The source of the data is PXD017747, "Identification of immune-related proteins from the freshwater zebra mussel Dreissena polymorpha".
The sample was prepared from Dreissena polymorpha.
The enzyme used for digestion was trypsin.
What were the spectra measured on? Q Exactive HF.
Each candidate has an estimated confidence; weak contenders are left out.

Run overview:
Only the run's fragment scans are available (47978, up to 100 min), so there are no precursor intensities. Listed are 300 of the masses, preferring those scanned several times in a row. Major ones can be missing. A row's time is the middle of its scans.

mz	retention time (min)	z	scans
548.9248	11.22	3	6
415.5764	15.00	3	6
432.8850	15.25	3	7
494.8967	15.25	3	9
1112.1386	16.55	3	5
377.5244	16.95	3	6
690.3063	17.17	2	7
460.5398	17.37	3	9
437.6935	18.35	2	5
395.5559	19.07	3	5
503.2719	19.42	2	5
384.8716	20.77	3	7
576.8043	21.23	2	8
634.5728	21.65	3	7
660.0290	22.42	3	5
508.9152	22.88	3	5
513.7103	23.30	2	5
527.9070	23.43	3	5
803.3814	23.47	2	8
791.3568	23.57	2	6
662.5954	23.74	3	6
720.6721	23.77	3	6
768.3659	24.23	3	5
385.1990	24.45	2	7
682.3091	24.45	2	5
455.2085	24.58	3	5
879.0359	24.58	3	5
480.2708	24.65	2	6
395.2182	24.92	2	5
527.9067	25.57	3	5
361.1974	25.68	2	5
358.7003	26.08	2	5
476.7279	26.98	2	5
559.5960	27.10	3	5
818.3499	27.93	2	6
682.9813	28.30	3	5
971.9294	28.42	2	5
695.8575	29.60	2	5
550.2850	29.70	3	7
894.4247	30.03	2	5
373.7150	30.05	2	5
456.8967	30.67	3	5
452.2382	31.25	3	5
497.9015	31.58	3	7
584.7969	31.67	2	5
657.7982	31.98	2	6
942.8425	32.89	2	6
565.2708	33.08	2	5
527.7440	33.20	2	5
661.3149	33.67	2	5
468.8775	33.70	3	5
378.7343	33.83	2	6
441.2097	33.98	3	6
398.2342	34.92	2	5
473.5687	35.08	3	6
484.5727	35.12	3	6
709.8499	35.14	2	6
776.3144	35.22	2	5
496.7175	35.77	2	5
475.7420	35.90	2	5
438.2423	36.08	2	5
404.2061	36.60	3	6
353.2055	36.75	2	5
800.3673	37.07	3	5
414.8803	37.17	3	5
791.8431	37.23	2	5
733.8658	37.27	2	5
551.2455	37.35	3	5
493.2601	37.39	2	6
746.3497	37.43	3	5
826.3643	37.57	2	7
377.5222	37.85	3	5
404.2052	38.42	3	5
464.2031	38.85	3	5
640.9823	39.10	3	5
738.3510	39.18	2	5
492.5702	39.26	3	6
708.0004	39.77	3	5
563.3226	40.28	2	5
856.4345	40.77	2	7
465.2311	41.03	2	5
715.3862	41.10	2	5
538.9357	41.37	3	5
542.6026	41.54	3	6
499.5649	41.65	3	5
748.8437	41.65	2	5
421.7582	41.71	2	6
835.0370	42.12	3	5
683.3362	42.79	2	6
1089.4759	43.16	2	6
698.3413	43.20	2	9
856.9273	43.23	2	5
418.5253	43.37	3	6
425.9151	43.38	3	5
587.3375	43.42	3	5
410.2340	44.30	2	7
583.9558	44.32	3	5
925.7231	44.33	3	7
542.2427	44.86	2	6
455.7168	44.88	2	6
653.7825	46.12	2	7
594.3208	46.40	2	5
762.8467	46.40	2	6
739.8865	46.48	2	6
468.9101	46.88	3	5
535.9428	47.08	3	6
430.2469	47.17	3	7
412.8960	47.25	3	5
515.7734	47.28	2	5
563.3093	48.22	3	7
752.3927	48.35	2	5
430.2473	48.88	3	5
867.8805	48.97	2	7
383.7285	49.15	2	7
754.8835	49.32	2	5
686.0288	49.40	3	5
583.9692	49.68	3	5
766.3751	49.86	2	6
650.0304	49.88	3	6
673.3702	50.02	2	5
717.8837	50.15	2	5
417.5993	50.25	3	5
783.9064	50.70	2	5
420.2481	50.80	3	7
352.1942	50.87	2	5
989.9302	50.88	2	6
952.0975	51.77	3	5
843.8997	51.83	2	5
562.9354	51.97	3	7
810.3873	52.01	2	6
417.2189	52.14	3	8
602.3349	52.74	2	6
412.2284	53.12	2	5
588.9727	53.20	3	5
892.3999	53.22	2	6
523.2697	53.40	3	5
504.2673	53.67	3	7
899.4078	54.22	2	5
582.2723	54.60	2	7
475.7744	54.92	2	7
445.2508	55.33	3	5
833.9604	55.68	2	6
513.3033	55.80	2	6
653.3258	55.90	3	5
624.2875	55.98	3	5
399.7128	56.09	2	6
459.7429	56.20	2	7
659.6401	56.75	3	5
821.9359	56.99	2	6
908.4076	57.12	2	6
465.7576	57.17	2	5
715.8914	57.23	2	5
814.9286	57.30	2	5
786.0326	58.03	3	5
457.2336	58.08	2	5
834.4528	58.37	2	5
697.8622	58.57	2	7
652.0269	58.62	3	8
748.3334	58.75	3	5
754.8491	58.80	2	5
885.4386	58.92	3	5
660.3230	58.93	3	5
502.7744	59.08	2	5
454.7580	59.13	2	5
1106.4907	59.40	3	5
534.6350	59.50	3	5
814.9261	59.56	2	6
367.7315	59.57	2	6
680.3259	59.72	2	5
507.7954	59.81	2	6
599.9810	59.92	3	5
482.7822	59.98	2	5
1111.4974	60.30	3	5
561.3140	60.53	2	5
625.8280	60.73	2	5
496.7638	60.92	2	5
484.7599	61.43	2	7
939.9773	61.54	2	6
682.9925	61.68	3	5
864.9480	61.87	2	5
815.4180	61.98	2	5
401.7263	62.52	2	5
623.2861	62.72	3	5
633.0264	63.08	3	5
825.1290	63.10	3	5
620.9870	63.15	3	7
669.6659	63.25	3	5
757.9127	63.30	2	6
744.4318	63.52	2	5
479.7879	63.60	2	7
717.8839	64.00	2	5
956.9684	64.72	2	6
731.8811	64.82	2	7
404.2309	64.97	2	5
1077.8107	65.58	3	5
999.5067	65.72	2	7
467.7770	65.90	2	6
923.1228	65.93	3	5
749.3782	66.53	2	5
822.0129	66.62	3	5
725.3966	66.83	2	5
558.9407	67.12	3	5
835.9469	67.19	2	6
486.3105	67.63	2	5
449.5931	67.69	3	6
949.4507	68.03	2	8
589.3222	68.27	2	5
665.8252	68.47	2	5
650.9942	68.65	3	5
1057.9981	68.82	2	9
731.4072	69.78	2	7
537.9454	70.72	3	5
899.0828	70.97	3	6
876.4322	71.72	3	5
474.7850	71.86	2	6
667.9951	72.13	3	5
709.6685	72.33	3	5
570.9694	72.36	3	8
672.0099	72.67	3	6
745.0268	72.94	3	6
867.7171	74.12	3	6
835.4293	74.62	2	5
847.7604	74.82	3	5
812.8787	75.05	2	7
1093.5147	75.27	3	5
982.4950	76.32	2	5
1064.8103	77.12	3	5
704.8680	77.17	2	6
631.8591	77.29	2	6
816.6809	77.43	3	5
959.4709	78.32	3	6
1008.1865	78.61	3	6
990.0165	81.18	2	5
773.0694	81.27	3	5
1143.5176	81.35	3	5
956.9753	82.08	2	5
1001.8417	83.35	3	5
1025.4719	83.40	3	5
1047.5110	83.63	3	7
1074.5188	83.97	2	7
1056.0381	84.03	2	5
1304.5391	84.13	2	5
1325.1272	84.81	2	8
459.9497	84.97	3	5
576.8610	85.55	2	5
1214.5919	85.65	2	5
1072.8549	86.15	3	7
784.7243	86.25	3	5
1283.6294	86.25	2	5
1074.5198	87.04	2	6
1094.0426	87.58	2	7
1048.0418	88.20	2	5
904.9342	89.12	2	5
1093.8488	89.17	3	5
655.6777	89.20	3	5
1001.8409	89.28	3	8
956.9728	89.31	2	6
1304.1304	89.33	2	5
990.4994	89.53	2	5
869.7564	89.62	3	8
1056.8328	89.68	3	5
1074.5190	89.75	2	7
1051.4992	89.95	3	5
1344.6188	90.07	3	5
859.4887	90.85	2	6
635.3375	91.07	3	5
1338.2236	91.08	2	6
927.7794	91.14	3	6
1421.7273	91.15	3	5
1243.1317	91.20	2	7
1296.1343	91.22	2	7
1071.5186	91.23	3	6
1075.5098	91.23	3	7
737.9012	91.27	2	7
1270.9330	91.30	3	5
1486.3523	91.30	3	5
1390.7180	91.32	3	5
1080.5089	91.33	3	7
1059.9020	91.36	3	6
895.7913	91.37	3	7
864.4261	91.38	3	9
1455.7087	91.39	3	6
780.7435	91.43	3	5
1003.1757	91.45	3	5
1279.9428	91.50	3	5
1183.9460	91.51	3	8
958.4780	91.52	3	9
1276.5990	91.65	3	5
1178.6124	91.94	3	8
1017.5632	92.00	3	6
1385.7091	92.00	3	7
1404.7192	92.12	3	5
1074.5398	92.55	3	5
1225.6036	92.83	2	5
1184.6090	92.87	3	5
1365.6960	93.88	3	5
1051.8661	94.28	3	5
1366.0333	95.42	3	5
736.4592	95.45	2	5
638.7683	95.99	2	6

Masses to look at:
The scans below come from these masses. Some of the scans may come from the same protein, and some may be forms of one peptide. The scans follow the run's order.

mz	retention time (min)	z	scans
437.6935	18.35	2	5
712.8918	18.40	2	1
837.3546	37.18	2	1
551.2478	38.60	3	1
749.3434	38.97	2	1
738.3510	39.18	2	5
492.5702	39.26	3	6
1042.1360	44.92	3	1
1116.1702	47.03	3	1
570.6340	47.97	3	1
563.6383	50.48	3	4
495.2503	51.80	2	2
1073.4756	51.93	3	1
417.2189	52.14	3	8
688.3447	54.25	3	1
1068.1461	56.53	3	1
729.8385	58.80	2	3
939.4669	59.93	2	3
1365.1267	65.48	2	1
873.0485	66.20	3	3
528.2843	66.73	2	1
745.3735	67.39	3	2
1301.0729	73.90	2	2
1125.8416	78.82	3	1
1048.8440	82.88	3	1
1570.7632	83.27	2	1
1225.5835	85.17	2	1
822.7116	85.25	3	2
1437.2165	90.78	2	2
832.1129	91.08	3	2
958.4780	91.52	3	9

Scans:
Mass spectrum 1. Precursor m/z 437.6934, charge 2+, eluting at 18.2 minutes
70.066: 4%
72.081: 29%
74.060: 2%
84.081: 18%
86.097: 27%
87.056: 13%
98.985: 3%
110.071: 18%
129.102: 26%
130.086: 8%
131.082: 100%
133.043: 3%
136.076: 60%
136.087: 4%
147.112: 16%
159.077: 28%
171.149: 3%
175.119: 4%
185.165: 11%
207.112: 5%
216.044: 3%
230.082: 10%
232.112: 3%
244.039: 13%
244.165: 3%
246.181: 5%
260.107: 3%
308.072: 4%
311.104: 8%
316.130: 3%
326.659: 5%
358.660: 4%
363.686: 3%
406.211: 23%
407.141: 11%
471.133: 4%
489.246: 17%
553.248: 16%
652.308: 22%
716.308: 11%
Leading candidate: SAYM(ox)C(cam)VK
Certainty: 0.99
Other possibilities: n/a
Source protein: Alpha-2-macroglobulin (DPMN_107739, A0A9D4K7I7)
Ions assigned:
72.081 imm V
84.081 imm K-NH3
129.102 y1-H2O
130.086 y1-NH3
131.082 a2
133.043 imm C(cam)
136.076 imm Y
147.112 y1
159.077 b2
232.112 internal-C(cam)V-CO
246.181 y2
260.107 internal-C(cam)V
308.072 internal-M(ox)C(cam)
311.104 internal-YM(ox)
326.659 y5-CH4SO²⁺
358.660 y5²⁺
406.211 y3
407.141 internal-M(ox)C(cam)V
471.133 internal-YM(ox)C(cam)
489.246 y4-CH4SO
553.248 y4
652.308 y5-CH4SO
716.308 y5

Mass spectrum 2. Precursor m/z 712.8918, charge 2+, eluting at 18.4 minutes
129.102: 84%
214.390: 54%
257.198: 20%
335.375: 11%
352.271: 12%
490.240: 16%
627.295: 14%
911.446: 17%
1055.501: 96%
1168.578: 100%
Leading candidate: KKIGSGQVHWER
Certainty: 0.90
Other possibilities: n/a
Source protein: Alpha-2-macroglobulin (DPMN_107739, A0A9D4K7I7)
Ions assigned:
257.198 b2
352.271 b3-H2O
490.240 y3
627.295 y4
911.446 y7
1055.501 y9
1168.578 y10

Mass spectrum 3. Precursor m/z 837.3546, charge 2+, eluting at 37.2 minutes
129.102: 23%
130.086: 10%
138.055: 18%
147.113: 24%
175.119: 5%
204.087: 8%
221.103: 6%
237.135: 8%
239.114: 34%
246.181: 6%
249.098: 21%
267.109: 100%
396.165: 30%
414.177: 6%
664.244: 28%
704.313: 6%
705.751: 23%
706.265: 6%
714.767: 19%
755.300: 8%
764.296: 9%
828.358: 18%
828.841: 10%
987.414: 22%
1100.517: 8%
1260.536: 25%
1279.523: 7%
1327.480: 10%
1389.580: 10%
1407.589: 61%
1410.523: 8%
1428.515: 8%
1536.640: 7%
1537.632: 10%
Leading candidate: HEFC(cam)LC(cam)GGQSETVK with a sodium ion in place of a proton (+21.982 Da); the site is not settled
Certainty: 0.90
Other possibilities: n/a
Source protein: Alpha-2-macroglobulin (DPMN_107739, A0A9D4K7I7)
Ions assigned:
129.102 y1-H2O
130.086 y1-NH3
147.113 y1
239.114 a2
246.181 y2
249.098 b2-H2O
267.109 b2
396.165 b3-H2O
414.177 b3
664.244 b11²⁺
714.767 b12²⁺
755.300 b13-H2O²⁺
764.296 b13²⁺
828.841 precursor-NH3²⁺
987.414 y9
1260.536 y11
1327.480 b11
1389.580 y12-H2O
1407.589 y12
1410.523 b12-H2O
1428.515 b12
1536.640 y13
1537.632 y13 iso1

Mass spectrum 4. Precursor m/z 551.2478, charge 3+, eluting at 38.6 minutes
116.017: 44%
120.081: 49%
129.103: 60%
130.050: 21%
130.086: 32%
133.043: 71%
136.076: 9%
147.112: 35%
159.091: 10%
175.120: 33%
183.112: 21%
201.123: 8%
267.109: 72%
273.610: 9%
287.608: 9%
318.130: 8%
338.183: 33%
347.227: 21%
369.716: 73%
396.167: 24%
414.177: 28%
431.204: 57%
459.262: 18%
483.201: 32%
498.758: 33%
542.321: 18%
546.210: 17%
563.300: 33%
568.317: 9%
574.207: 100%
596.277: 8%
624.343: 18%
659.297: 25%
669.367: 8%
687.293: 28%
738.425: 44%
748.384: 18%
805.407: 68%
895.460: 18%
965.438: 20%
Compared with scan 3, this peptide measures about 21.97 Da lighter. Recurring here: scan 3's b2, b3 and y1. Shifted by that mass: that scan's y9 to 965.438.
Leading candidate: HEFC(cam)LC(cam)GGQSETVK
Certainty: 0.99
Other possibilities: n/a
Source protein: Alpha-2-macroglobulin (DPMN_107739, A0A9D4K7I7)
Ions assigned:
120.081 imm F
129.103 y1-H2O
130.086 y1-NH3
133.043 imm C(cam)
147.112 y1
183.112 internal-TV-H2O
201.123 internal-TV
267.109 b2
287.608 b4²⁺
318.130 internal-SET
347.227 y3
396.167 b3-H2O
414.177 b3
546.210 a4
563.300 y5
574.207 b4
659.297 a5
687.293 b5
748.384 y7
805.407 y8
965.438 y9

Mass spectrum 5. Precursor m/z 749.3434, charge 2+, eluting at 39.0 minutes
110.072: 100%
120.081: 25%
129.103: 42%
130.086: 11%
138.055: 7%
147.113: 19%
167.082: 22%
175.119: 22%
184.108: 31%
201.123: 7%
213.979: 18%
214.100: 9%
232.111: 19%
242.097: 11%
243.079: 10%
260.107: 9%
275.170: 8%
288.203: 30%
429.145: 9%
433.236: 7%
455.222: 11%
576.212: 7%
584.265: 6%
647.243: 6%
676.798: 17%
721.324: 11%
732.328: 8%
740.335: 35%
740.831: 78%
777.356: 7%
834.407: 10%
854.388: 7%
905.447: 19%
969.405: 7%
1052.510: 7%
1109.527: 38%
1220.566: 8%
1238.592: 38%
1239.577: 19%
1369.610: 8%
Leading candidate: QMEGFALHEGTGAK plus a sodium ion in place of a proton (+21.982 Da), site not determined
Certainty: 0.90
Other possibilities: n/a
Source protein: Alpha-2-macroglobulin (DPMN_107739, A0A9D4K7I7)
Ions assigned:
110.072 imm H
120.081 imm F
129.103 y1-H2O
130.086 y1-NH3
147.113 y1
201.123 y2-NH3
232.111 a2
242.097 b2-H2O
243.079 b2-NH3
260.107 b2
275.170 y3
429.145 b4-NH3
433.236 y5
576.212 b5-NH3
584.265 y6
647.243 b6-NH3
676.798 y13-NH3²⁺
721.324 y7
740.335 precursor-H2O²⁺
740.831 precursor-NH3²⁺
777.356 b7
834.407 y8
905.447 y9
1052.510 y10
1109.527 y11
1220.566 y12-H2O
1238.592 y12
1369.610 y13

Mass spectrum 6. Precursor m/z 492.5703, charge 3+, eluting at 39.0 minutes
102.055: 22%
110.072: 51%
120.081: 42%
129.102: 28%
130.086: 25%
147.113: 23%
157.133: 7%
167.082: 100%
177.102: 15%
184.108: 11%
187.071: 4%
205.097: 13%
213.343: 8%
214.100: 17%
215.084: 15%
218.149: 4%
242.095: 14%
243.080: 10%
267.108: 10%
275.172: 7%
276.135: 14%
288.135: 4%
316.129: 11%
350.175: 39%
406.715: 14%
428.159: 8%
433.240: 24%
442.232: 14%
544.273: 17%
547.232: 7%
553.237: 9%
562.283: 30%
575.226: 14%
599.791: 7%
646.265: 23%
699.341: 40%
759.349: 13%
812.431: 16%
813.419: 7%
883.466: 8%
Compared with scan 5, this peptide measures about 21.98 Da lighter. Recurring here: that scan's y1, y3 and y5. Moved by the same mass: scan 5's y6 to 562.283, y7 to 699.341, y8 to 812.431, y9 to 883.466.
Leading candidate: QMEGFALHEGTGAK
Certainty: 0.99
Other possibilities: n/a
Source protein: Alpha-2-macroglobulin (DPMN_107739, A0A9D4K7I7)
Ions assigned:
102.055 imm E
110.072 imm H
120.081 imm F
129.102 y1-H2O
130.086 y1-NH3
147.113 y1
177.102 internal-GF-CO
187.071 internal-EG
205.097 internal-GF
218.149 y2
242.095 b2-H2O
243.080 b2-NH3
267.108 internal-HE
275.172 y3
276.135 internal-GFA
350.175 y7²⁺
406.715 y8²⁺
428.159 b4-H2O
433.240 y5
442.232 y9²⁺
544.273 y11²⁺
562.283 y6
575.226 b5-H2O
599.791 y12-H2O²⁺
646.265 b6-H2O
699.341 y7
759.349 b7-H2O
812.431 y8
883.466 y9

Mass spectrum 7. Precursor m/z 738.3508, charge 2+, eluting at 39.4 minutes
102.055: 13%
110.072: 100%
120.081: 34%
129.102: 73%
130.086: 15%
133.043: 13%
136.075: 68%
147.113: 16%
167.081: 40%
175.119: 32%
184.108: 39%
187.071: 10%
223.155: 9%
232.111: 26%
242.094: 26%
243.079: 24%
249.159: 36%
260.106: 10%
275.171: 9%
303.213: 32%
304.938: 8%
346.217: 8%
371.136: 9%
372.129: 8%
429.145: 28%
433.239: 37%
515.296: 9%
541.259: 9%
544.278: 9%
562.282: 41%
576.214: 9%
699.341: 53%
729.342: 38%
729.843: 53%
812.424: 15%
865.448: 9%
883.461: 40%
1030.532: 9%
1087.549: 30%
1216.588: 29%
The same neutral mass as scan 6, in a different charge state and at about the same time. The peaks in common include scan 6's y1, y3, y5, y6, y7, y8, y9 and y11²⁺.
Leading candidate: QMEGFALHEGTGAK
Certainty: 0.99
Other possibilities: n/a
Source protein: Alpha-2-macroglobulin (DPMN_107739, A0A9D4K7I7)
Ions assigned:
102.055 imm E
110.072 imm H
120.081 imm F
129.102 y1-H2O
130.086 y1-NH3
147.113 y1
187.071 internal-EG
232.111 a2
242.094 b2-H2O
243.079 b2-NH3
260.106 b2
275.171 y3
371.136 b3-H2O
429.145 b4-NH3
433.239 y5
544.278 y11²⁺
562.282 y6
576.214 b5-NH3
699.341 y7
729.342 precursor-H2O²⁺
729.843 precursor-NH3²⁺
812.424 y8
865.448 y9-H2O
883.461 y9
1030.532 y10
1087.549 y11
1216.588 y12

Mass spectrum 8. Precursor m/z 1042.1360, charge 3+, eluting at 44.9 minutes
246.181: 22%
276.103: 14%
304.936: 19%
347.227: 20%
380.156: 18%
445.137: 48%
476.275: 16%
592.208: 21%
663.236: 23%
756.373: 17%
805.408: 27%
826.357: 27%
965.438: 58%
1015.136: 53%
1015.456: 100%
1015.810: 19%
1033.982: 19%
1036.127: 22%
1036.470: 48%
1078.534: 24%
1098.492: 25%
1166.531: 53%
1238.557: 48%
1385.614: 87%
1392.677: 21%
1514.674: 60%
Against scan 4, this peptide measures about 1472.66 Da heavier. The peaks in common include scan 4's y3, y8 and y9.
Leading candidate: QM(ox)EGFALHEGTGAKHEFC(cam)LC(cam)GGQSETVK
Certainty: 0.90
Other possibilities: n/a
Source protein: Alpha-2-macroglobulin (DPMN_107739, A0A9D4K7I7)
Ions assigned:
246.181 y2
276.103 b2
347.227 y3
445.137 b4-NH3
476.275 y4
592.208 b5-NH3
663.236 b6-NH3
805.408 y8
826.357 y14²⁺
965.438 y9
1036.127 precursor-H2O³⁺
1036.470 precursor-NH3³⁺
1078.534 y10
1166.531 y21²⁺
1238.557 y11
1385.614 y12
1514.674 y13

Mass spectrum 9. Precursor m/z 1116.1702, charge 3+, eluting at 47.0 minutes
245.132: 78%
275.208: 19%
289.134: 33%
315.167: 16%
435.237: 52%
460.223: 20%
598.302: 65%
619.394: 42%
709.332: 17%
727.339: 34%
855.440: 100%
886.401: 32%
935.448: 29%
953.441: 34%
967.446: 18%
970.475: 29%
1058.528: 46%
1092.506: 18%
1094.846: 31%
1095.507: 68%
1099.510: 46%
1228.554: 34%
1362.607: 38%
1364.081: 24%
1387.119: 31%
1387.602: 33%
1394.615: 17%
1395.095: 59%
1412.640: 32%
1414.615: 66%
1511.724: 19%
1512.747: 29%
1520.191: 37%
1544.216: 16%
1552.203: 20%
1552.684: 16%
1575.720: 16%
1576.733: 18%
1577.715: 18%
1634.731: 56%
Leading candidate: LMSQVSNAARPWSM(ox)HGYWEEDKEYC(cam)KK
Certainty: 0.99
Other possibilities: n/a
Source protein: Alpha-2-macroglobulin (DPMN_107739, A0A9D4K7I7)
Ions assigned:
245.132 b2
275.208 y2
289.134 internal-C(cam)K
315.167 internal-SQV
435.237 y3
460.223 b4
598.302 y4
709.332 y5-H2O
727.339 y5
855.440 y6
886.401 y13²⁺
953.441 y7-NH3
970.475 y7
1058.528 b10
1094.846 precursor-CH4SO³⁺
1099.510 y8
1228.554 y9
1394.615 y22²⁺
1414.615 y10
1575.720 b14
1576.733 b14 iso1
1577.715 y11
1634.731 y12

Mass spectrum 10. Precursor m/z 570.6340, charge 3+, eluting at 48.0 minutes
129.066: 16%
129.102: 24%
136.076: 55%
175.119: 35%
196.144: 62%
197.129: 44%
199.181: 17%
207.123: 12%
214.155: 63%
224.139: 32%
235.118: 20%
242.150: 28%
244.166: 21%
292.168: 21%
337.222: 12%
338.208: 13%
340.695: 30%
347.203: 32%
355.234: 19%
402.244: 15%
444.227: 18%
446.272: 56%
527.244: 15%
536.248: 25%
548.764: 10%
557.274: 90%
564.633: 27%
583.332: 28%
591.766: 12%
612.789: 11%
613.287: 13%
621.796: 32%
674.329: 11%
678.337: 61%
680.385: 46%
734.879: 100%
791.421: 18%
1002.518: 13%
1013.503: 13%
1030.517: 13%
Leading candidate: QLLIEPEGQPHVATR, carrying a sodium ion in place of a proton (+21.982 Da) at an undetermined site
Certainty: 0.90
Other possibilities: n/a
Source protein: Alpha-2-macroglobulin (DPMN_107739, A0A9D4K7I7)
Ions assigned:
175.119 y1
207.123 internal-PH-CO
214.155 a2
224.139 b2-H2O
235.118 internal-PH
242.150 b2
292.168 y5²⁺
337.222 b3-H2O
338.208 b3-NH3
340.695 y6²⁺
347.203 y3
355.234 b3
446.272 y4
548.764 y10-NH3²⁺
557.274 y10²⁺
564.633 precursor-H2O³⁺
583.332 y5
612.789 y11-H2O²⁺
613.287 y11-NH3²⁺
621.796 y11²⁺
678.337 y12²⁺
680.385 y6
734.879 y13²⁺
791.421 y14²⁺
1002.518 a9
1030.517 b9

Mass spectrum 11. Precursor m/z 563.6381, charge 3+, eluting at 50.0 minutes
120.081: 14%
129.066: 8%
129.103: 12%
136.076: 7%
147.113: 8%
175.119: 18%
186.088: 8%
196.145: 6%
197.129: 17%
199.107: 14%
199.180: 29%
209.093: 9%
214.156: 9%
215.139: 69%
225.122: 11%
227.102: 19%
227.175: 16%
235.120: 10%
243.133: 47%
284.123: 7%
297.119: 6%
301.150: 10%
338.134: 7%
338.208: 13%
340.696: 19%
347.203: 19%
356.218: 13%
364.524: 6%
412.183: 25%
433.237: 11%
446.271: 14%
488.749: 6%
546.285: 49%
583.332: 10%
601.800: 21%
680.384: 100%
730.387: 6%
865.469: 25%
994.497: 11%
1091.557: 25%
Relative to scan 10, this peptide measures about 20.99 Da lighter. Shared peaks include that scan's y1, y3, y4, y5, y6 and y6²⁺.
Leading candidate: Q(deam)LLIEPEGQPHVATR
Certainty: 0.95
Other possibilities: n/a
Source protein: Alpha-2-macroglobulin (DPMN_107739, A0A9D4K7I7)
Ions assigned:
175.119 y1
186.088 internal-GQ
199.107 internal-EP-CO
199.180 internal-LL-CO
209.093 internal-EP-H2O
215.139 a2
225.122 b2-H2O
227.102 internal-EP
227.175 internal-LL
235.120 internal-PH
243.133 b2
284.123 internal-PEG
338.208 b3-H2O
340.696 y6²⁺
347.203 y3
356.218 b3
412.183 internal-PEGQ
433.237 y8²⁺
446.271 y4
488.749 y9-H2O²⁺
546.285 y10²⁺
583.332 y5
601.800 y11-H2O²⁺
680.384 y6
865.469 y8
994.497 y9
1091.557 y10

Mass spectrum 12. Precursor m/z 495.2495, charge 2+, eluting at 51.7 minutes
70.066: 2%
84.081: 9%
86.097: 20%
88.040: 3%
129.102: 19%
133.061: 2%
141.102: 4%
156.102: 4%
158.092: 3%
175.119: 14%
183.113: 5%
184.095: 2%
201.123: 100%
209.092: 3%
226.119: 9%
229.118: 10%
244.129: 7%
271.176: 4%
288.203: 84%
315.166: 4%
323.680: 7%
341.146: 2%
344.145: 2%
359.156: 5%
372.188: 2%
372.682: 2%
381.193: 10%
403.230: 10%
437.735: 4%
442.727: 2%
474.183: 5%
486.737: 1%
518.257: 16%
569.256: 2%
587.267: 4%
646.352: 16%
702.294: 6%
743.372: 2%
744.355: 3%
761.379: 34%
Leading candidate: DIDKDDLR
Certainty: 0.99
Other possibilities: n/a
Source protein: Alpha-2-macroglobulin (DPMN_107739, A0A9D4K7I7)
Ions assigned:
84.081 imm K-NH3
86.097 imm L/I
88.040 a1
158.092 y1-NH3
175.119 y1
201.123 a2
229.118 b2
244.129 internal-DK
271.176 y2-NH3
288.203 y2
315.166 y5-NH3²⁺
323.680 y5²⁺
344.145 b3
359.156 internal-DKD
372.188 y6-H2O²⁺
372.682 y6-NH3²⁺
381.193 y6²⁺
403.230 y3
437.735 y7²⁺
474.183 internal-DKDD
486.737 precursor-NH3²⁺
518.257 y4
569.256 b5-H2O
587.267 b5
646.352 y5
702.294 b6
743.372 y6-H2O
744.355 y6-NH3
761.379 y6

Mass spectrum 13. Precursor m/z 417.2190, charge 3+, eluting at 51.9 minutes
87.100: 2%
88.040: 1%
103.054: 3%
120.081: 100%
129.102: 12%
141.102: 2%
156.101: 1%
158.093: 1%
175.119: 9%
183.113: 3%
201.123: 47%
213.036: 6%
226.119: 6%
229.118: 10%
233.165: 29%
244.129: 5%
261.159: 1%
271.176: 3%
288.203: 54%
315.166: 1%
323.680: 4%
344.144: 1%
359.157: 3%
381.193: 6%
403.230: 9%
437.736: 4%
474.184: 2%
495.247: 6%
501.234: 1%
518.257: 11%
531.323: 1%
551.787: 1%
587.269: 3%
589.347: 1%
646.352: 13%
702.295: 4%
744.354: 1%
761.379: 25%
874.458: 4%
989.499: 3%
Relative to scan 12, the neutral mass is about 260.15 Da heavier. The peaks in common include that scan's y2, y3, y4, y5, y5²⁺, y6, y6²⁺ and y7²⁺.
Leading candidate: FIDIDKDDLR
Certainty: 0.99
Other possibilities: n/a
Source protein: Alpha-2-macroglobulin (DPMN_107739, A0A9D4K7I7)
Ions assigned:
88.040 imm D
120.081 imm F
158.093 y1-NH3
175.119 y1
201.123 internal-ID-CO
229.118 internal-ID
233.165 a2
244.129 internal-DK
261.159 b2
271.176 y2-NH3
288.203 y2
315.166 y5-NH3²⁺
323.680 y5²⁺
344.144 internal-DID
359.157 internal-DKD
381.193 y6²⁺
403.230 y3
437.736 y7²⁺
474.184 internal-DKDD
495.247 y8²⁺
501.234 y4-NH3
518.257 y4
551.787 y9²⁺
646.352 y5
744.354 y6-NH3
761.379 y6
874.458 y7

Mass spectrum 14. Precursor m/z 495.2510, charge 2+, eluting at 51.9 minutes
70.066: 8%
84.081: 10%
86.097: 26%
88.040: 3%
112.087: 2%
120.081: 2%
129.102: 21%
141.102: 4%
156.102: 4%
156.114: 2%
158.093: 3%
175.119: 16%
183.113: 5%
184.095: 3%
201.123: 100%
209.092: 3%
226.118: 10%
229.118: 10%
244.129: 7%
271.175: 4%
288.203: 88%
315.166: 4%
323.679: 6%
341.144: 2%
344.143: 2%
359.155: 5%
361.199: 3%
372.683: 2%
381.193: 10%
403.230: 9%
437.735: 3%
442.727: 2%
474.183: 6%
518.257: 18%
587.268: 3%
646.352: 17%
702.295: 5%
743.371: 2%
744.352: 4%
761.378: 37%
The same precursor as scan 12 and at about the same time. Recurring here: that scan's y2, y3, y4, y5, y5²⁺, y6, y6²⁺ and y7²⁺.
Leading candidate: DIDKDDLR
Certainty: 0.99
Other possibilities: n/a
Source protein: Alpha-2-macroglobulin (DPMN_107739, A0A9D4K7I7)
Ions assigned:
84.081 imm K-NH3
86.097 imm L/I
88.040 a1
112.087 imm R-NH3
158.093 y1-NH3
175.119 y1
201.123 a2
229.118 b2
244.129 internal-DK
271.175 y2-NH3
288.203 y2
315.166 y5-NH3²⁺
323.679 y5²⁺
344.143 b3
359.155 internal-DKD
372.683 y6-NH3²⁺
381.193 y6²⁺
403.230 y3
437.735 y7²⁺
474.183 internal-DKDD
518.257 y4
587.268 b5
646.352 y5
702.295 b6
743.371 y6-H2O
744.352 y6-NH3
761.378 y6

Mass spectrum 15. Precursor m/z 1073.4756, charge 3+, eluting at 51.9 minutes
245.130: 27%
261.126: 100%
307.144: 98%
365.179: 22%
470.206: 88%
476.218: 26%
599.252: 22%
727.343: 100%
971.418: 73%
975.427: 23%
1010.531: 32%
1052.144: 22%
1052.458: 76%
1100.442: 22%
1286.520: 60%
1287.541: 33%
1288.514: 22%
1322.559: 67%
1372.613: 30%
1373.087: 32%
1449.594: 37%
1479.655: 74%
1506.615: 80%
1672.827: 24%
Relative to scan 9, the neutral mass is about 128.08 Da lighter. Shifted by that mass: that scan's y4 to 470.206 (y3 here), y5 to 599.252 (y4 here), y6 to 727.343 (y5 here), y8 to 971.418 (y7 here), y10 to 1286.520 (y9 here).
Leading candidate: LM(ox)SQVSNAARPWSMHGYWEEDKEYC(cam)K
Certainty: 0.90
Other possibilities: n/a
Source protein: Alpha-2-macroglobulin (DPMN_107739, A0A9D4K7I7)
Ions assigned:
261.126 b2
307.144 y2
470.206 y3
476.218 b4
599.252 y4
727.343 y5
971.418 y7
1010.531 b10-CH4SO
1052.144 precursor-CH4SO³⁺
1100.442 y8
1286.520 y9
1322.559 y21²⁺
1449.594 y10
1479.655 y24²⁺
1506.615 y11

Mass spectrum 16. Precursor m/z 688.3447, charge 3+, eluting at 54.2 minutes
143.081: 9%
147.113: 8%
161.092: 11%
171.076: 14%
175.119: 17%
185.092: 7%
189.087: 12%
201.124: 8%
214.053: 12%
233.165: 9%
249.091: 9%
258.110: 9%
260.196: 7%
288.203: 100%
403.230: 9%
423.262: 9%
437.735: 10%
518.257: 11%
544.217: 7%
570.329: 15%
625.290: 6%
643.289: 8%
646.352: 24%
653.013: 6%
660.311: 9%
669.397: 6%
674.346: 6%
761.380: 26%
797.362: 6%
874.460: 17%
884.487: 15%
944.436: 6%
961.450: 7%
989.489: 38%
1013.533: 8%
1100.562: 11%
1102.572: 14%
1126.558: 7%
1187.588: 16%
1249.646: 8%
Leading candidate: no confident match

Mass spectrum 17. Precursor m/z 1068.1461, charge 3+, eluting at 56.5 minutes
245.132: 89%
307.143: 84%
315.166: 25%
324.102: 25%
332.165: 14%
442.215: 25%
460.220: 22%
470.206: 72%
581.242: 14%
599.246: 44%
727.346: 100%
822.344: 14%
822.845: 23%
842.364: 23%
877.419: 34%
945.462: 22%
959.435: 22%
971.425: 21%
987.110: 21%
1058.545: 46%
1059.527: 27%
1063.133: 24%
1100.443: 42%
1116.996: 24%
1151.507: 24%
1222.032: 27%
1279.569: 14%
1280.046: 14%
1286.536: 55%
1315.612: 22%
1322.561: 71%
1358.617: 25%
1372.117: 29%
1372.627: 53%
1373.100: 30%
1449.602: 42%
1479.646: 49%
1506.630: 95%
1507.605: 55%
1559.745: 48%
Against scan 15, the neutral mass is about 15.99 Da lighter. Recurring here: that scan's y5, y7, y8, y9, y10, y11, y21²⁺ and y24²⁺. Shifted by that mass: that scan's b2 to 245.132, b4 to 460.220.
Leading candidate: LMSQVSNAARPWSMHGYWEEDKEYC(cam)K
Certainty: 0.99
Other possibilities: n/a
Source protein: Alpha-2-macroglobulin (DPMN_107739, A0A9D4K7I7)
Ions assigned:
245.132 b2
307.143 y2
315.166 internal-SQV
324.102 internal-YC(cam)
332.165 b3
442.215 b4-H2O
460.220 b4
470.206 y3
581.242 y4-H2O
599.246 y4
727.346 y5
822.344 y12²⁺
822.845 y12²⁺ iso1
842.364 y6
877.419 b16²⁺
971.425 y7
1058.545 b10
1100.443 y8
1222.032 y19²⁺
1286.536 y9
1322.561 y21²⁺
1358.617 b23-NH3²⁺
1372.117 y22²⁺
1372.627 y22²⁺ iso1
1449.602 y10
1479.646 y24²⁺
1506.630 y11
1559.745 b14

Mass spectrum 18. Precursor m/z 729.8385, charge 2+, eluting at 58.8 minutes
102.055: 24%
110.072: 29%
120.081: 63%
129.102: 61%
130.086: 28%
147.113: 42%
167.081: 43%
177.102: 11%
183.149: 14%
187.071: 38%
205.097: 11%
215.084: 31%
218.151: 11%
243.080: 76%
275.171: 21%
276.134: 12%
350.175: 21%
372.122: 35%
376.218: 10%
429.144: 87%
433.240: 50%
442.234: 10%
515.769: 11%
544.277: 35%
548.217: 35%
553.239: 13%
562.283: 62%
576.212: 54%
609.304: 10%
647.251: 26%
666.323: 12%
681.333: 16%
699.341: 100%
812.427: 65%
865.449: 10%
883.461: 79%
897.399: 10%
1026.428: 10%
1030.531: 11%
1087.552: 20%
Relative to scan 7, the neutral mass is about 17.02 Da lighter. The peaks in common include that scan's y5, y6, y7, y8, y9, y10, y11 and y11²⁺. Shifted by that mass: scan 7's b2 to 243.080.
Leading candidate: (pyro)-QMEGFALHEGTGAK
Certainty: 0.99
Other possibilities: n/a
Source protein: Alpha-2-macroglobulin (DPMN_107739, A0A9D4K7I7)
Ions assigned:
102.055 imm E
110.072 imm H
120.081 imm F
129.102 y1-H2O
130.086 y1-NH3
147.113 y1
177.102 internal-GF-CO
187.071 internal-EG
205.097 internal-GF
215.084 a2
218.151 y2
243.080 b2
275.171 y3
276.134 internal-GFA
350.175 y7²⁺
372.122 b3
376.218 y4
429.144 b4
433.240 y5
442.234 y9²⁺
515.769 y10²⁺
544.277 y11²⁺
548.217 a5
562.283 y6
576.212 b5
647.251 b6
681.333 y7-H2O
699.341 y7
812.427 y8
865.449 y9-H2O
883.461 y9
897.399 b8
1026.428 b9
1030.531 y10
1087.552 y11

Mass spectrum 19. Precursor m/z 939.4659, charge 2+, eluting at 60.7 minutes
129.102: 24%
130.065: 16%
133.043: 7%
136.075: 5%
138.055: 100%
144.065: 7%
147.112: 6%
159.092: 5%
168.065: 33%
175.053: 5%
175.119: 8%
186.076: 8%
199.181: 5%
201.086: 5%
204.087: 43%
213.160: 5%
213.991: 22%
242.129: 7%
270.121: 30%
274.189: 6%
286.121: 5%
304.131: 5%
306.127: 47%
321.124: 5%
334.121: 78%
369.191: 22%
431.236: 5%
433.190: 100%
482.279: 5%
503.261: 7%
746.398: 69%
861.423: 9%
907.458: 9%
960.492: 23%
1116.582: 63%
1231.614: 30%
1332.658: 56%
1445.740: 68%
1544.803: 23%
Leading candidate: M(ox)WVLTN(deam)GVVDSRPC(cam)VK
Certainty: 0.99
Other possibilities: n/a
Source protein: Alpha-2-macroglobulin (DPMN_107739, A0A9D4K7I7)
Ions assigned:
129.102 y1-H2O
133.043 imm C(cam)
147.112 y1
159.092 imm W
213.160 internal-VL
270.121 b2-CH4SO
306.127 a2
334.121 b2
369.191 b3-CH4SO
433.190 b3
482.279 b4-CH4SO
503.261 y4
746.398 y6
861.423 y7
960.492 y8
1116.582 y10
1231.614 y11
1332.658 y12
1445.740 y13
1544.803 y14

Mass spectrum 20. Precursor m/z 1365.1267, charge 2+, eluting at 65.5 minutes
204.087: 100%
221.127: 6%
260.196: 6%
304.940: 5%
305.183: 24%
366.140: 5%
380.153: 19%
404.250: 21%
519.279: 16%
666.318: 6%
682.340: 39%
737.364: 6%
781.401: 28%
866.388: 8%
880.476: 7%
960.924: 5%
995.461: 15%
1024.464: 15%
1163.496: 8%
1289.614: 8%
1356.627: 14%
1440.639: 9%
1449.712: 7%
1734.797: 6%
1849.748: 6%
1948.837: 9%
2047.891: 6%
Leading candidate: KFFNEAEESKDDDMYVVYDVTGK
Certainty: 0.90
Other possibilities: n/a
Source protein: Alpha-2-macroglobulin (DPMN_107739, A0A9D4K7I7)
Ions assigned:
305.183 y3
404.250 y4
519.279 y5
666.318 b5
682.340 y6
737.364 b6
781.401 y7
866.388 b7
880.476 y8
995.461 b8
1024.464 b17²⁺
1163.496 b19²⁺
1289.614 y11
1356.627 precursor-NH3²⁺
1440.639 b12
1734.797 y15
1849.748 b15
1948.837 b16
2047.891 b17

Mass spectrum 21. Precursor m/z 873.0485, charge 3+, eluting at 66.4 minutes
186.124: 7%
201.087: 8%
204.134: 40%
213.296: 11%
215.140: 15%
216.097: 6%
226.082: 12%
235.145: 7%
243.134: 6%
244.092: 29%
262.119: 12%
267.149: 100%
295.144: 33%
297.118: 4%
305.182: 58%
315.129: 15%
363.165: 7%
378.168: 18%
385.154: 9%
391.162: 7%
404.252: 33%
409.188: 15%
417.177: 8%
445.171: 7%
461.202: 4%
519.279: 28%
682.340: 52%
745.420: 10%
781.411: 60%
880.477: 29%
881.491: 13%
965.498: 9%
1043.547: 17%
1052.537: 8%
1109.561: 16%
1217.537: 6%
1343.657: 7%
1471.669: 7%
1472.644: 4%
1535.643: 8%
Against scan 20, the neutral mass is about 112.12 Da lighter. Shared peaks include that scan's y3, y4, y5, y6, y7 and y8.
Leading candidate: FFNEAEESKDDDM(ox)YVVYDVTGK
Certainty: 0.99
Other possibilities: n/a
Source protein: Alpha-2-macroglobulin (DPMN_107739, A0A9D4K7I7)
Ions assigned:
186.124 y2-H2O
201.087 internal-EA
204.134 y2
216.097 internal-NE-CO
226.082 internal-NE-H2O
244.092 internal-NE
262.119 internal-FN
267.149 a2
295.144 b2
297.118 internal-NEA-H2O
305.182 y3
315.129 internal-NEA
378.168 internal-VYD
391.162 internal-FNE
404.252 y4
409.188 b3
519.279 y5
682.340 y6
781.411 y7
880.477 y8
1043.547 y9
1471.669 y13-CH4SO
1535.643 y13
Further peaks fit a co-eluting peptide: EIC(cam)SFGSGYGGNSILGK (2+), giving b2 243.134, y8 745.420, y11 1052.537, y12 1109.561, y14 1343.657

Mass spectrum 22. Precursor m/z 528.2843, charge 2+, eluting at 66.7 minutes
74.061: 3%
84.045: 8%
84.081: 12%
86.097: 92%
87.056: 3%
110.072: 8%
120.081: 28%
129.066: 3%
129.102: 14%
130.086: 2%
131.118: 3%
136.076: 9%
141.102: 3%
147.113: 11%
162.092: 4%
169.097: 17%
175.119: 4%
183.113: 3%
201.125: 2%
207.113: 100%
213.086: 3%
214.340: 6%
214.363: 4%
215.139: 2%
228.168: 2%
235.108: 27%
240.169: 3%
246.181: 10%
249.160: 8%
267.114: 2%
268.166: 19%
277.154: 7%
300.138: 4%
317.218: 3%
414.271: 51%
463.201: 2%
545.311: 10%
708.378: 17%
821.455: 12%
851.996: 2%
Leading candidate: SFIYMPAVK
Certainty: 0.99
Other possibilities: n/a
Source protein: Alpha-2-macroglobulin (DPMN_107739, A0A9D4K7I7)
Ions assigned:
84.081 imm K-NH3
86.097 imm L/I
120.081 imm F
129.102 y1-H2O
130.086 y1-NH3
136.076 imm Y
141.102 internal-PA-CO
147.113 y1
169.097 internal-PA
207.113 a2
235.108 b2
246.181 y2
249.160 internal-IY-CO
268.166 internal-PAV
277.154 internal-IY
300.138 internal-MPA
317.218 y3
414.271 y4
463.201 internal-YMPA
545.311 y5
708.378 y6
821.455 y7

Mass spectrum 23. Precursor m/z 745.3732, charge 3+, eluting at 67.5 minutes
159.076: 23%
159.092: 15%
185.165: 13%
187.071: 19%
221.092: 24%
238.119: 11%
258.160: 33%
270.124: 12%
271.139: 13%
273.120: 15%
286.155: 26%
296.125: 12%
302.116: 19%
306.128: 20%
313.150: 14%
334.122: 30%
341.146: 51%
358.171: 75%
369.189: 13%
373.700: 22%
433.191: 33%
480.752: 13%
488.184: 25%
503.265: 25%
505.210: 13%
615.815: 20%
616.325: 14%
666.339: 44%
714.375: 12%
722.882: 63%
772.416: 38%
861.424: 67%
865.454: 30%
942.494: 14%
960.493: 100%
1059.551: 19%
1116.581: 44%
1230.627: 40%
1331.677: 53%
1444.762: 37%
Compared with scan 19, this peptide measures about 356.18 Da heavier. Shared peaks include that scan's y4, y7, y8 and y10.
Leading candidate: DAK(carb)M(ox)WVLTNGVVDSRPC(cam)VK
Certainty: 0.90
Other possibilities: n/a
Source protein: Alpha-2-macroglobulin (DPMN_107739, A0A9D4K7I7)
Ions assigned:
159.076 a2
159.092 imm W
187.071 b2
258.160 internal-WV-CO
271.139 internal-NGV
273.120 internal-TNG
286.155 internal-WV
306.128 internal-M(ox)W-CO
334.122 internal-M(ox)W
341.146 b3-NH3
358.171 b3
373.700 y6²⁺
433.191 internal-M(ox)WV
480.752 y8²⁺
488.184 b4-NH3
503.265 y4
505.210 b4
615.815 y11²⁺
666.339 y12²⁺
714.375 y13-NH3²⁺
722.882 y13²⁺
772.416 y14²⁺
861.424 y7
865.454 y15²⁺
960.493 y8
1059.551 y9
1116.581 y10
1230.627 y11
1331.677 y12
1444.762 y13

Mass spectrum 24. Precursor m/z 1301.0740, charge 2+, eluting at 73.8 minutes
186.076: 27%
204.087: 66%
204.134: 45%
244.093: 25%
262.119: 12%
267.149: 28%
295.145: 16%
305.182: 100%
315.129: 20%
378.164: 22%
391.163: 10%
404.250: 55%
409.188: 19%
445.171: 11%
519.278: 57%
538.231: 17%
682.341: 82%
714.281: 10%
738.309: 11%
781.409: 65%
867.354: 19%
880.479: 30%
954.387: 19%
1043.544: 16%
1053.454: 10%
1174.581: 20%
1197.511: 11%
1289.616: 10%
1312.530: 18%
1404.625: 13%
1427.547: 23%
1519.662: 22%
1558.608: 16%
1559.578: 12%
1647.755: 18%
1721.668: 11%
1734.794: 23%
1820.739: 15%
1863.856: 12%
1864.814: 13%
Relative to scan 21, the neutral mass is about 15.99 Da lighter. Recurring here: that scan's y2, y3, y4, y5, y6, y7, y8 and y9. Shifted by that mass: scan 21's y13 to 1519.662.
Leading candidate: FFNEAEESKDDDMYVVYDVTGK
Certainty: 0.99
Other possibilities: n/a
Source protein: Alpha-2-macroglobulin (DPMN_107739, A0A9D4K7I7)
Ions assigned:
204.134 y2
244.093 internal-NE
262.119 internal-FN
267.149 a2
295.145 b2
305.182 y3
315.129 internal-NEA
378.164 internal-VYD
391.163 internal-FNE
404.250 y4
409.188 b3
519.278 y5
538.231 b4
682.341 y6
714.281 b12²⁺
738.309 b6
781.409 y7
867.354 b7
880.479 y8
954.387 b8
1043.544 y9
1174.581 y10
1197.511 b10
1289.616 y11
1312.530 b11
1404.625 y12
1427.547 b12
1519.662 y13
1558.608 b13
1647.755 y14
1721.668 b14
1734.794 y15
1820.739 b15

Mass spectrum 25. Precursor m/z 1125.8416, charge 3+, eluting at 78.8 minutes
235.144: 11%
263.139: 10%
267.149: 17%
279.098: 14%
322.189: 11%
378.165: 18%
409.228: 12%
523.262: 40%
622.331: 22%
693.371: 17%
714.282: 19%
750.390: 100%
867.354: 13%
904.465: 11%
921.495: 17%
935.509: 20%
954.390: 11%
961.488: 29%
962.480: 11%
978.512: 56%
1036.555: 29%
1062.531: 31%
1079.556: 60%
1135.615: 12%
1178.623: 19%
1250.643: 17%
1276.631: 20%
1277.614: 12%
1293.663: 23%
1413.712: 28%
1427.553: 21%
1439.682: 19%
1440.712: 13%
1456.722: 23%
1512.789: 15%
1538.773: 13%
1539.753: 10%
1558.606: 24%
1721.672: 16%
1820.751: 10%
Relative to scan 24, this peptide measures about 774.37 Da heavier. Shared peaks include scan 24's b7, b8, b12, b12²⁺, b13, b14 and b15. Moved by the same mass: scan 24's y2 to 978.512 (y9 here), y3 to 1079.556 (y10 here), y4 to 1178.623 (y11 here), y5 to 1293.663 (y12 here), y6 to 1456.722 (y13 here).
Leading candidate: FFNEAEESKDDDMYVVYDVTGK(carb)GAVNSFR
Certainty: 0.90
Other possibilities: n/a
Source protein: Alpha-2-macroglobulin (DPMN_107739, A0A9D4K7I7)
Ions assigned:
235.144 internal-YV-CO
263.139 internal-YV
267.149 a2
279.098 internal-YD
322.189 y2
378.165 internal-VYD
523.262 y4
622.331 y5
693.371 y6
714.282 b12²⁺
750.390 y7
867.354 b7
904.465 y8-NH3
921.495 y8
954.390 b8
961.488 y9-NH3
978.512 y9
1062.531 y10-NH3
1079.556 y10
1178.623 y11
1276.631 y12-NH3
1293.663 y12
1427.553 b12
1439.682 y13-NH3
1456.722 y13
1538.773 y14-NH3
1558.606 b13
1721.672 b14
1820.751 b15

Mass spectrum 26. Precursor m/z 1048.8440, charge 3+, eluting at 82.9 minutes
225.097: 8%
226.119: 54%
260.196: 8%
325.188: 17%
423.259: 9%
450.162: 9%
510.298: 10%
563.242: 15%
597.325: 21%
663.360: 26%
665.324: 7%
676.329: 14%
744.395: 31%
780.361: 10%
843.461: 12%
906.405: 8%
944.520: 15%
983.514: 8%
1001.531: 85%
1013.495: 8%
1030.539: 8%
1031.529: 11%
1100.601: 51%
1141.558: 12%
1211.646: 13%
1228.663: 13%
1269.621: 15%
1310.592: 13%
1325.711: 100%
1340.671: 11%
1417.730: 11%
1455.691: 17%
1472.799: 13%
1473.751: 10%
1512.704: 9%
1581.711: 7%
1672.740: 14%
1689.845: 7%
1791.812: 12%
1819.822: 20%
Leading candidate: ISGDW(kyn)ILSHQQADGC(cam)FPQVGTVFSSYLK
Certainty: 0.85
Other possibilities: another sequence or form (0.15)
Source protein: Alpha-2-macroglobulin (DPMN_107739, A0A9D4K7I7)
Ions assigned:
225.097 internal-SH
226.119 internal-PQ
260.196 y2
325.188 internal-PQV
423.259 y3
450.162 internal-SGDW(kyn)
510.298 y4
563.242 b5
597.325 y5
663.360 y12²⁺
676.329 b6
744.395 y6
843.461 y7
944.520 y8
983.514 y9-H2O
1001.531 y9
1013.495 b9
1100.601 y10
1141.558 b10
1211.646 y11-NH3
1228.663 y11
1269.621 b11
1325.711 y12
1340.671 b12
1455.691 b13
1472.799 y13
1512.704 b14
1672.740 b15
1689.845 y15
1791.812 a16
1819.822 b16

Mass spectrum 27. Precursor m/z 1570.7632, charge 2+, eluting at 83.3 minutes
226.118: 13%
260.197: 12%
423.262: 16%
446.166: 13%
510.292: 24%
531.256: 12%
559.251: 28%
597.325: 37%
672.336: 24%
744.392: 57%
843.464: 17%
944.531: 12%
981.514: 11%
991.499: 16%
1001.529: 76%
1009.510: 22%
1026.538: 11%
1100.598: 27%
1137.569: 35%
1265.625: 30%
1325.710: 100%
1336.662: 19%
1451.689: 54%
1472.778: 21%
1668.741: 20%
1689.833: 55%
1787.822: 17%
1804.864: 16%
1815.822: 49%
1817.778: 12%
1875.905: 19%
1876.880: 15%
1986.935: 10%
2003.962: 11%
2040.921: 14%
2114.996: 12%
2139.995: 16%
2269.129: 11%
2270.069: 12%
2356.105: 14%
Compared with scan 26, the neutral mass is about 4.00 Da lighter. Recurring here: scan 26's y5, y6, y7, y9, y10, y12, y13 and y15. Shifted by that mass: scan 26's b5 to 559.251, b6 to 672.336, b9 to 1009.510, b10 to 1137.569, b11 to 1265.625.
Leading candidate: ISGDWILSHQQADGC(cam)FPQVGTVFSSYLK
Certainty: 0.99
Other possibilities: n/a
Source protein: Alpha-2-macroglobulin (DPMN_107739, A0A9D4K7I7)
Ions assigned:
226.118 internal-PQ
260.197 y2
423.262 y3
446.166 internal-SGDW
510.292 y4
531.256 a5
559.251 b5
597.325 y5
672.336 b6
744.392 y6
843.464 y7
981.514 a9
991.499 b9-H2O
1001.529 y9
1009.510 b9
1100.598 y10
1137.569 b10
1265.625 b11
1325.710 y12
1336.662 b12
1451.689 b13
1472.778 y13
1668.741 b15
1689.833 y15
1787.822 y16-NH3
1804.864 y16
1815.822 b16
1875.905 y17
1986.935 y18-NH3
2003.962 y18
2040.921 b18
2114.996 y19-NH3
2139.995 b19
2356.105 y21

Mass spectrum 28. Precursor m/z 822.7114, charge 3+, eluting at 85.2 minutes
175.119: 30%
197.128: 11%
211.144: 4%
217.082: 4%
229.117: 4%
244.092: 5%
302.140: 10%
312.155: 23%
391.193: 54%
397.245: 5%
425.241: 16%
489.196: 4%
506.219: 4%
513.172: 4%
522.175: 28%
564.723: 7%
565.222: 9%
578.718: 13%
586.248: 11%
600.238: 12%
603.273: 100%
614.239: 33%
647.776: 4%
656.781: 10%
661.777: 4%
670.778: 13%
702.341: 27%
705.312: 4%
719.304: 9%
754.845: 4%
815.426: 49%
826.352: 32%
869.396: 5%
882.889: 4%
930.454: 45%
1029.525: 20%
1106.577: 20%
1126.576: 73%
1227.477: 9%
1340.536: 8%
Leading candidate: GGESDSETIELALPVDLVPDSER with a calcium ion in place of two protons (+37.947 Da) (unlocalised)
Certainty: 0.90
Other possibilities: n/a
Source protein: Alpha-2-macroglobulin (DPMN_107739, A0A9D4K7I7)
Ions assigned:
175.119 y1
197.128 internal-PV
211.144 internal-LP
217.082 internal-ES
229.117 internal-DL
244.092 b3
302.140 y5²⁺
312.155 internal-PVD
391.193 y3
425.241 internal-LPVD
489.196 y4-NH3
506.219 y4
586.248 y5-NH3
603.273 y5
702.341 y6
815.426 y7
930.454 y8
1029.525 y9
1126.576 y10
1227.477 b12

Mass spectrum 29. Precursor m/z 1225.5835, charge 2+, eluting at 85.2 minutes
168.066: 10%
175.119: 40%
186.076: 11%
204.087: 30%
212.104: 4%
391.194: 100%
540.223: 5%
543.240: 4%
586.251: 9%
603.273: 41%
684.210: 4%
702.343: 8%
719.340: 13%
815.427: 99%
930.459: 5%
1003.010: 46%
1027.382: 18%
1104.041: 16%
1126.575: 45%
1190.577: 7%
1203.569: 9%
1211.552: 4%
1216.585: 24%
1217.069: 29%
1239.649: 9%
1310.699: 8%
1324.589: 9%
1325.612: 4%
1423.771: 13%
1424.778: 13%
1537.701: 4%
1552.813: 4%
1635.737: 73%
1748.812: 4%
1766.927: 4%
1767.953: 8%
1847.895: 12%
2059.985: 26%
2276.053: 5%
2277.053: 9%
Leading candidate: not identified

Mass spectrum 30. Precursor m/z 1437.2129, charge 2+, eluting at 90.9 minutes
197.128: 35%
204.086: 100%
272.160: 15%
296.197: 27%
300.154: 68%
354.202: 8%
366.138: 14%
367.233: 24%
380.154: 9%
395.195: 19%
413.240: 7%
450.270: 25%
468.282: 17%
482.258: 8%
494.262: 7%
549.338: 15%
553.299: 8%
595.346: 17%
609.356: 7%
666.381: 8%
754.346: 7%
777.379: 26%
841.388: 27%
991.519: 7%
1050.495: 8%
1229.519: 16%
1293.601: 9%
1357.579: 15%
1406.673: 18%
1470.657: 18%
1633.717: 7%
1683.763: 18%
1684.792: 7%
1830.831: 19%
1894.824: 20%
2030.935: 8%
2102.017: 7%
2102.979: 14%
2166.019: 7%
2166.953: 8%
Leading candidate: GEILPVVATVFNYLQDC(cam)ISMEVTM(ox)K
Certainty: 0.99
Other possibilities: n/a
Source protein: Alpha-2-macroglobulin (DPMN_107739, A0A9D4K7I7)
Ions assigned:
272.160 a3
296.197 internal-PVV
300.154 b3
367.233 internal-PVVA
395.195 y3
413.240 b4
468.282 internal-PVVAT
494.262 y4
609.356 b6
754.346 y6
777.379 y7-CH4SO
841.388 y7
1050.495 y9-CH4SO
1229.519 y10
1357.579 y11
1470.657 y12
1633.717 y13
1683.763 y14-CH4SO
1830.831 y15-CH4SO
1894.824 y15

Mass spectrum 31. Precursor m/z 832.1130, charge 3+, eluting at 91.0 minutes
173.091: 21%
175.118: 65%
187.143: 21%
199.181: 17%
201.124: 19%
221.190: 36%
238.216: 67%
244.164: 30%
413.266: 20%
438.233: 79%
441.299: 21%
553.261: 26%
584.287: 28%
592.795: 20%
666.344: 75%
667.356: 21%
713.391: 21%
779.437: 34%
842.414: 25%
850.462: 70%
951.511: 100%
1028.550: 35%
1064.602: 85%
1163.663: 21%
Leading candidate: GGLEGDNKAGLTAFVLTALIDSGFK
Certainty: 0.90
Other possibilities: n/a
Source protein: Alpha-2-macroglobulin (DPMN_107739, A0A9D4K7I7)
Ions assigned:
173.091 internal-TA
438.233 y4
553.261 y5
584.287 b13-NH3²⁺
592.795 b13²⁺
666.344 y6
779.437 y7
850.462 y8
951.511 y9
1064.602 y10
1163.663 y11

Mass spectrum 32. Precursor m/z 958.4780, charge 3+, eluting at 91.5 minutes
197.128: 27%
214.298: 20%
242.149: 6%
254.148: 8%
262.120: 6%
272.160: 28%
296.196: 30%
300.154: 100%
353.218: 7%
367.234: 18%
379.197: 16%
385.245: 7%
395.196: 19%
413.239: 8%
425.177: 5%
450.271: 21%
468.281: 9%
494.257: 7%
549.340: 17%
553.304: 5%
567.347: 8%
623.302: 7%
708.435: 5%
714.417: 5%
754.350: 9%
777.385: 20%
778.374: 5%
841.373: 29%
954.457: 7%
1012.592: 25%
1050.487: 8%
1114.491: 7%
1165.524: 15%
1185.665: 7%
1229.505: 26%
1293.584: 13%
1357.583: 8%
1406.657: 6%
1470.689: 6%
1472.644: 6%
The same neutral mass as scan 30, at another charge. Shared peaks include that scan's b4, y3, y4, y6, y7, y10, y11 and y12.
Leading candidate: GEILPVVATVFNYLQDC(cam)ISMEVTM(ox)K
Certainty: 0.98
Other possibilities: n/a
Source protein: Alpha-2-macroglobulin (DPMN_107739, A0A9D4K7I7)
Ions assigned:
197.128 internal-PV
242.149 internal-LQ
262.120 internal-FN
272.160 a3
296.196 internal-PVV
300.154 b3
367.234 internal-PVVA
385.245 a4
395.196 y3
413.239 b4
425.177 internal-FNY
468.281 internal-PVVAT
494.257 y4
567.347 internal-PVVATV
623.302 y5
708.435 b7
754.350 y6
777.385 y7-CH4SO
841.373 y7
954.457 y8
1050.487 y9-CH4SO
1114.491 y9
1165.524 y10-CH4SO
1229.505 y10
1293.584 y11-CH4SO
1357.583 y11
1406.657 y12-CH4SO
1470.689 y12

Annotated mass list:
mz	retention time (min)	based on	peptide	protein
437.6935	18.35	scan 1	SAYM(ox)C(cam)VK	Alpha-2-macroglobulin (A0A9D4K7I7)
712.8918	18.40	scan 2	KKIGSGQVHWER	Alpha-2-macroglobulin (A0A9D4K7I7)
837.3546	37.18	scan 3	HEFC(cam)LC(cam)GGQSETVK + a sodium ion in place of a proton (+21.982 Da) (site open)	Alpha-2-macroglobulin (A0A9D4K7I7)
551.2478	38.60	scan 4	HEFC(cam)LC(cam)GGQSETVK	Alpha-2-macroglobulin (A0A9D4K7I7)
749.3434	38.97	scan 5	QMEGFALHEGTGAK and a sodium ion in place of a proton (+21.982 Da), position not fixed by the fragments	Alpha-2-macroglobulin (A0A9D4K7I7)
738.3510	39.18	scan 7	QMEGFALHEGTGAK	Alpha-2-macroglobulin (A0A9D4K7I7)
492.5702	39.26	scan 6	QMEGFALHEGTGAK	Alpha-2-macroglobulin (A0A9D4K7I7)
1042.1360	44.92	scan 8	QM(ox)EGFALHEGTGAKHEFC(cam)LC(cam)GGQSETVK	Alpha-2-macroglobulin (A0A9D4K7I7)
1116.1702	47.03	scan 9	LMSQVSNAARPWSM(ox)HGYWEEDKEYC(cam)KK	Alpha-2-macroglobulin (A0A9D4K7I7)
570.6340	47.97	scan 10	QLLIEPEGQPHVATR and a sodium ion in place of a proton (+21.982 Da), position not fixed by the fragments	Alpha-2-macroglobulin (A0A9D4K7I7)
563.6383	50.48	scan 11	Q(deam)LLIEPEGQPHVATR	Alpha-2-macroglobulin (A0A9D4K7I7)
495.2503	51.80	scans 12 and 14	DIDKDDLR	Alpha-2-macroglobulin (A0A9D4K7I7)
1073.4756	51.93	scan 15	LM(ox)SQVSNAARPWSMHGYWEEDKEYC(cam)K	Alpha-2-macroglobulin (A0A9D4K7I7)
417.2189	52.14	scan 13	FIDIDKDDLR	Alpha-2-macroglobulin (A0A9D4K7I7)
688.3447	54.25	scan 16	unknown	-
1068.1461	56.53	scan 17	LMSQVSNAARPWSMHGYWEEDKEYC(cam)K	Alpha-2-macroglobulin (A0A9D4K7I7)
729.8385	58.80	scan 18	(pyro)-QMEGFALHEGTGAK	Alpha-2-macroglobulin (A0A9D4K7I7)
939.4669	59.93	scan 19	M(ox)WVLTN(deam)GVVDSRPC(cam)VK	Alpha-2-macroglobulin (A0A9D4K7I7)
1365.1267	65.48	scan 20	KFFNEAEESKDDDMYVVYDVTGK	Alpha-2-macroglobulin (A0A9D4K7I7)
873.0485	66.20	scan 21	FFNEAEESKDDDM(ox)YVVYDVTGK	Alpha-2-macroglobulin (A0A9D4K7I7)
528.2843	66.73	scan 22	SFIYMPAVK	Alpha-2-macroglobulin (A0A9D4K7I7)
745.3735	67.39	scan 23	DAK(carb)M(ox)WVLTNGVVDSRPC(cam)VK	Alpha-2-macroglobulin (A0A9D4K7I7)
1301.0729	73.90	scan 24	FFNEAEESKDDDMYVVYDVTGK	Alpha-2-macroglobulin (A0A9D4K7I7)
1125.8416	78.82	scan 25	FFNEAEESKDDDMYVVYDVTGK(carb)GAVNSFR	Alpha-2-macroglobulin (A0A9D4K7I7)
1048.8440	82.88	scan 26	ISGDW(kyn)ILSHQQADGC(cam)FPQVGTVFSSYLK	Alpha-2-macroglobulin (A0A9D4K7I7)
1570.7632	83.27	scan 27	ISGDWILSHQQADGC(cam)FPQVGTVFSSYLK	Alpha-2-macroglobulin (A0A9D4K7I7)
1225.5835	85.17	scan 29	unknown	-
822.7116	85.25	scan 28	GGESDSETIELALPVDLVPDSER with a calcium ion in place of two protons (+37.947 Da); the site is not settled	Alpha-2-macroglobulin (A0A9D4K7I7)
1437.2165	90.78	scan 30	GEILPVVATVFNYLQDC(cam)ISMEVTM(ox)K	Alpha-2-macroglobulin (A0A9D4K7I7)
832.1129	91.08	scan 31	GGLEGDNKAGLTAFVLTALIDSGFK	Alpha-2-macroglobulin (A0A9D4K7I7)
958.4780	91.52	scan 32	GEILPVVATVFNYLQDC(cam)ISMEVTM(ox)K	Alpha-2-macroglobulin (A0A9D4K7I7)

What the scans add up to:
- Scans 1, 2, 3, 4, 5, 6, 7, 8, 9, 10, 11, 12, 13, 14, 15, 17, 18, 19, 20, 21, 22, 23, 24, 25, 26, 27, 28, 30, 31 and 32: 20 peptides of Alpha-2-macroglobulin (DPMN_107739, A0A9D4K7I7). These scans cover residues 492-500, 752-826, 949-1001, 1046-1090, 1201-1263 and 1318-1329 of its 1786 residues.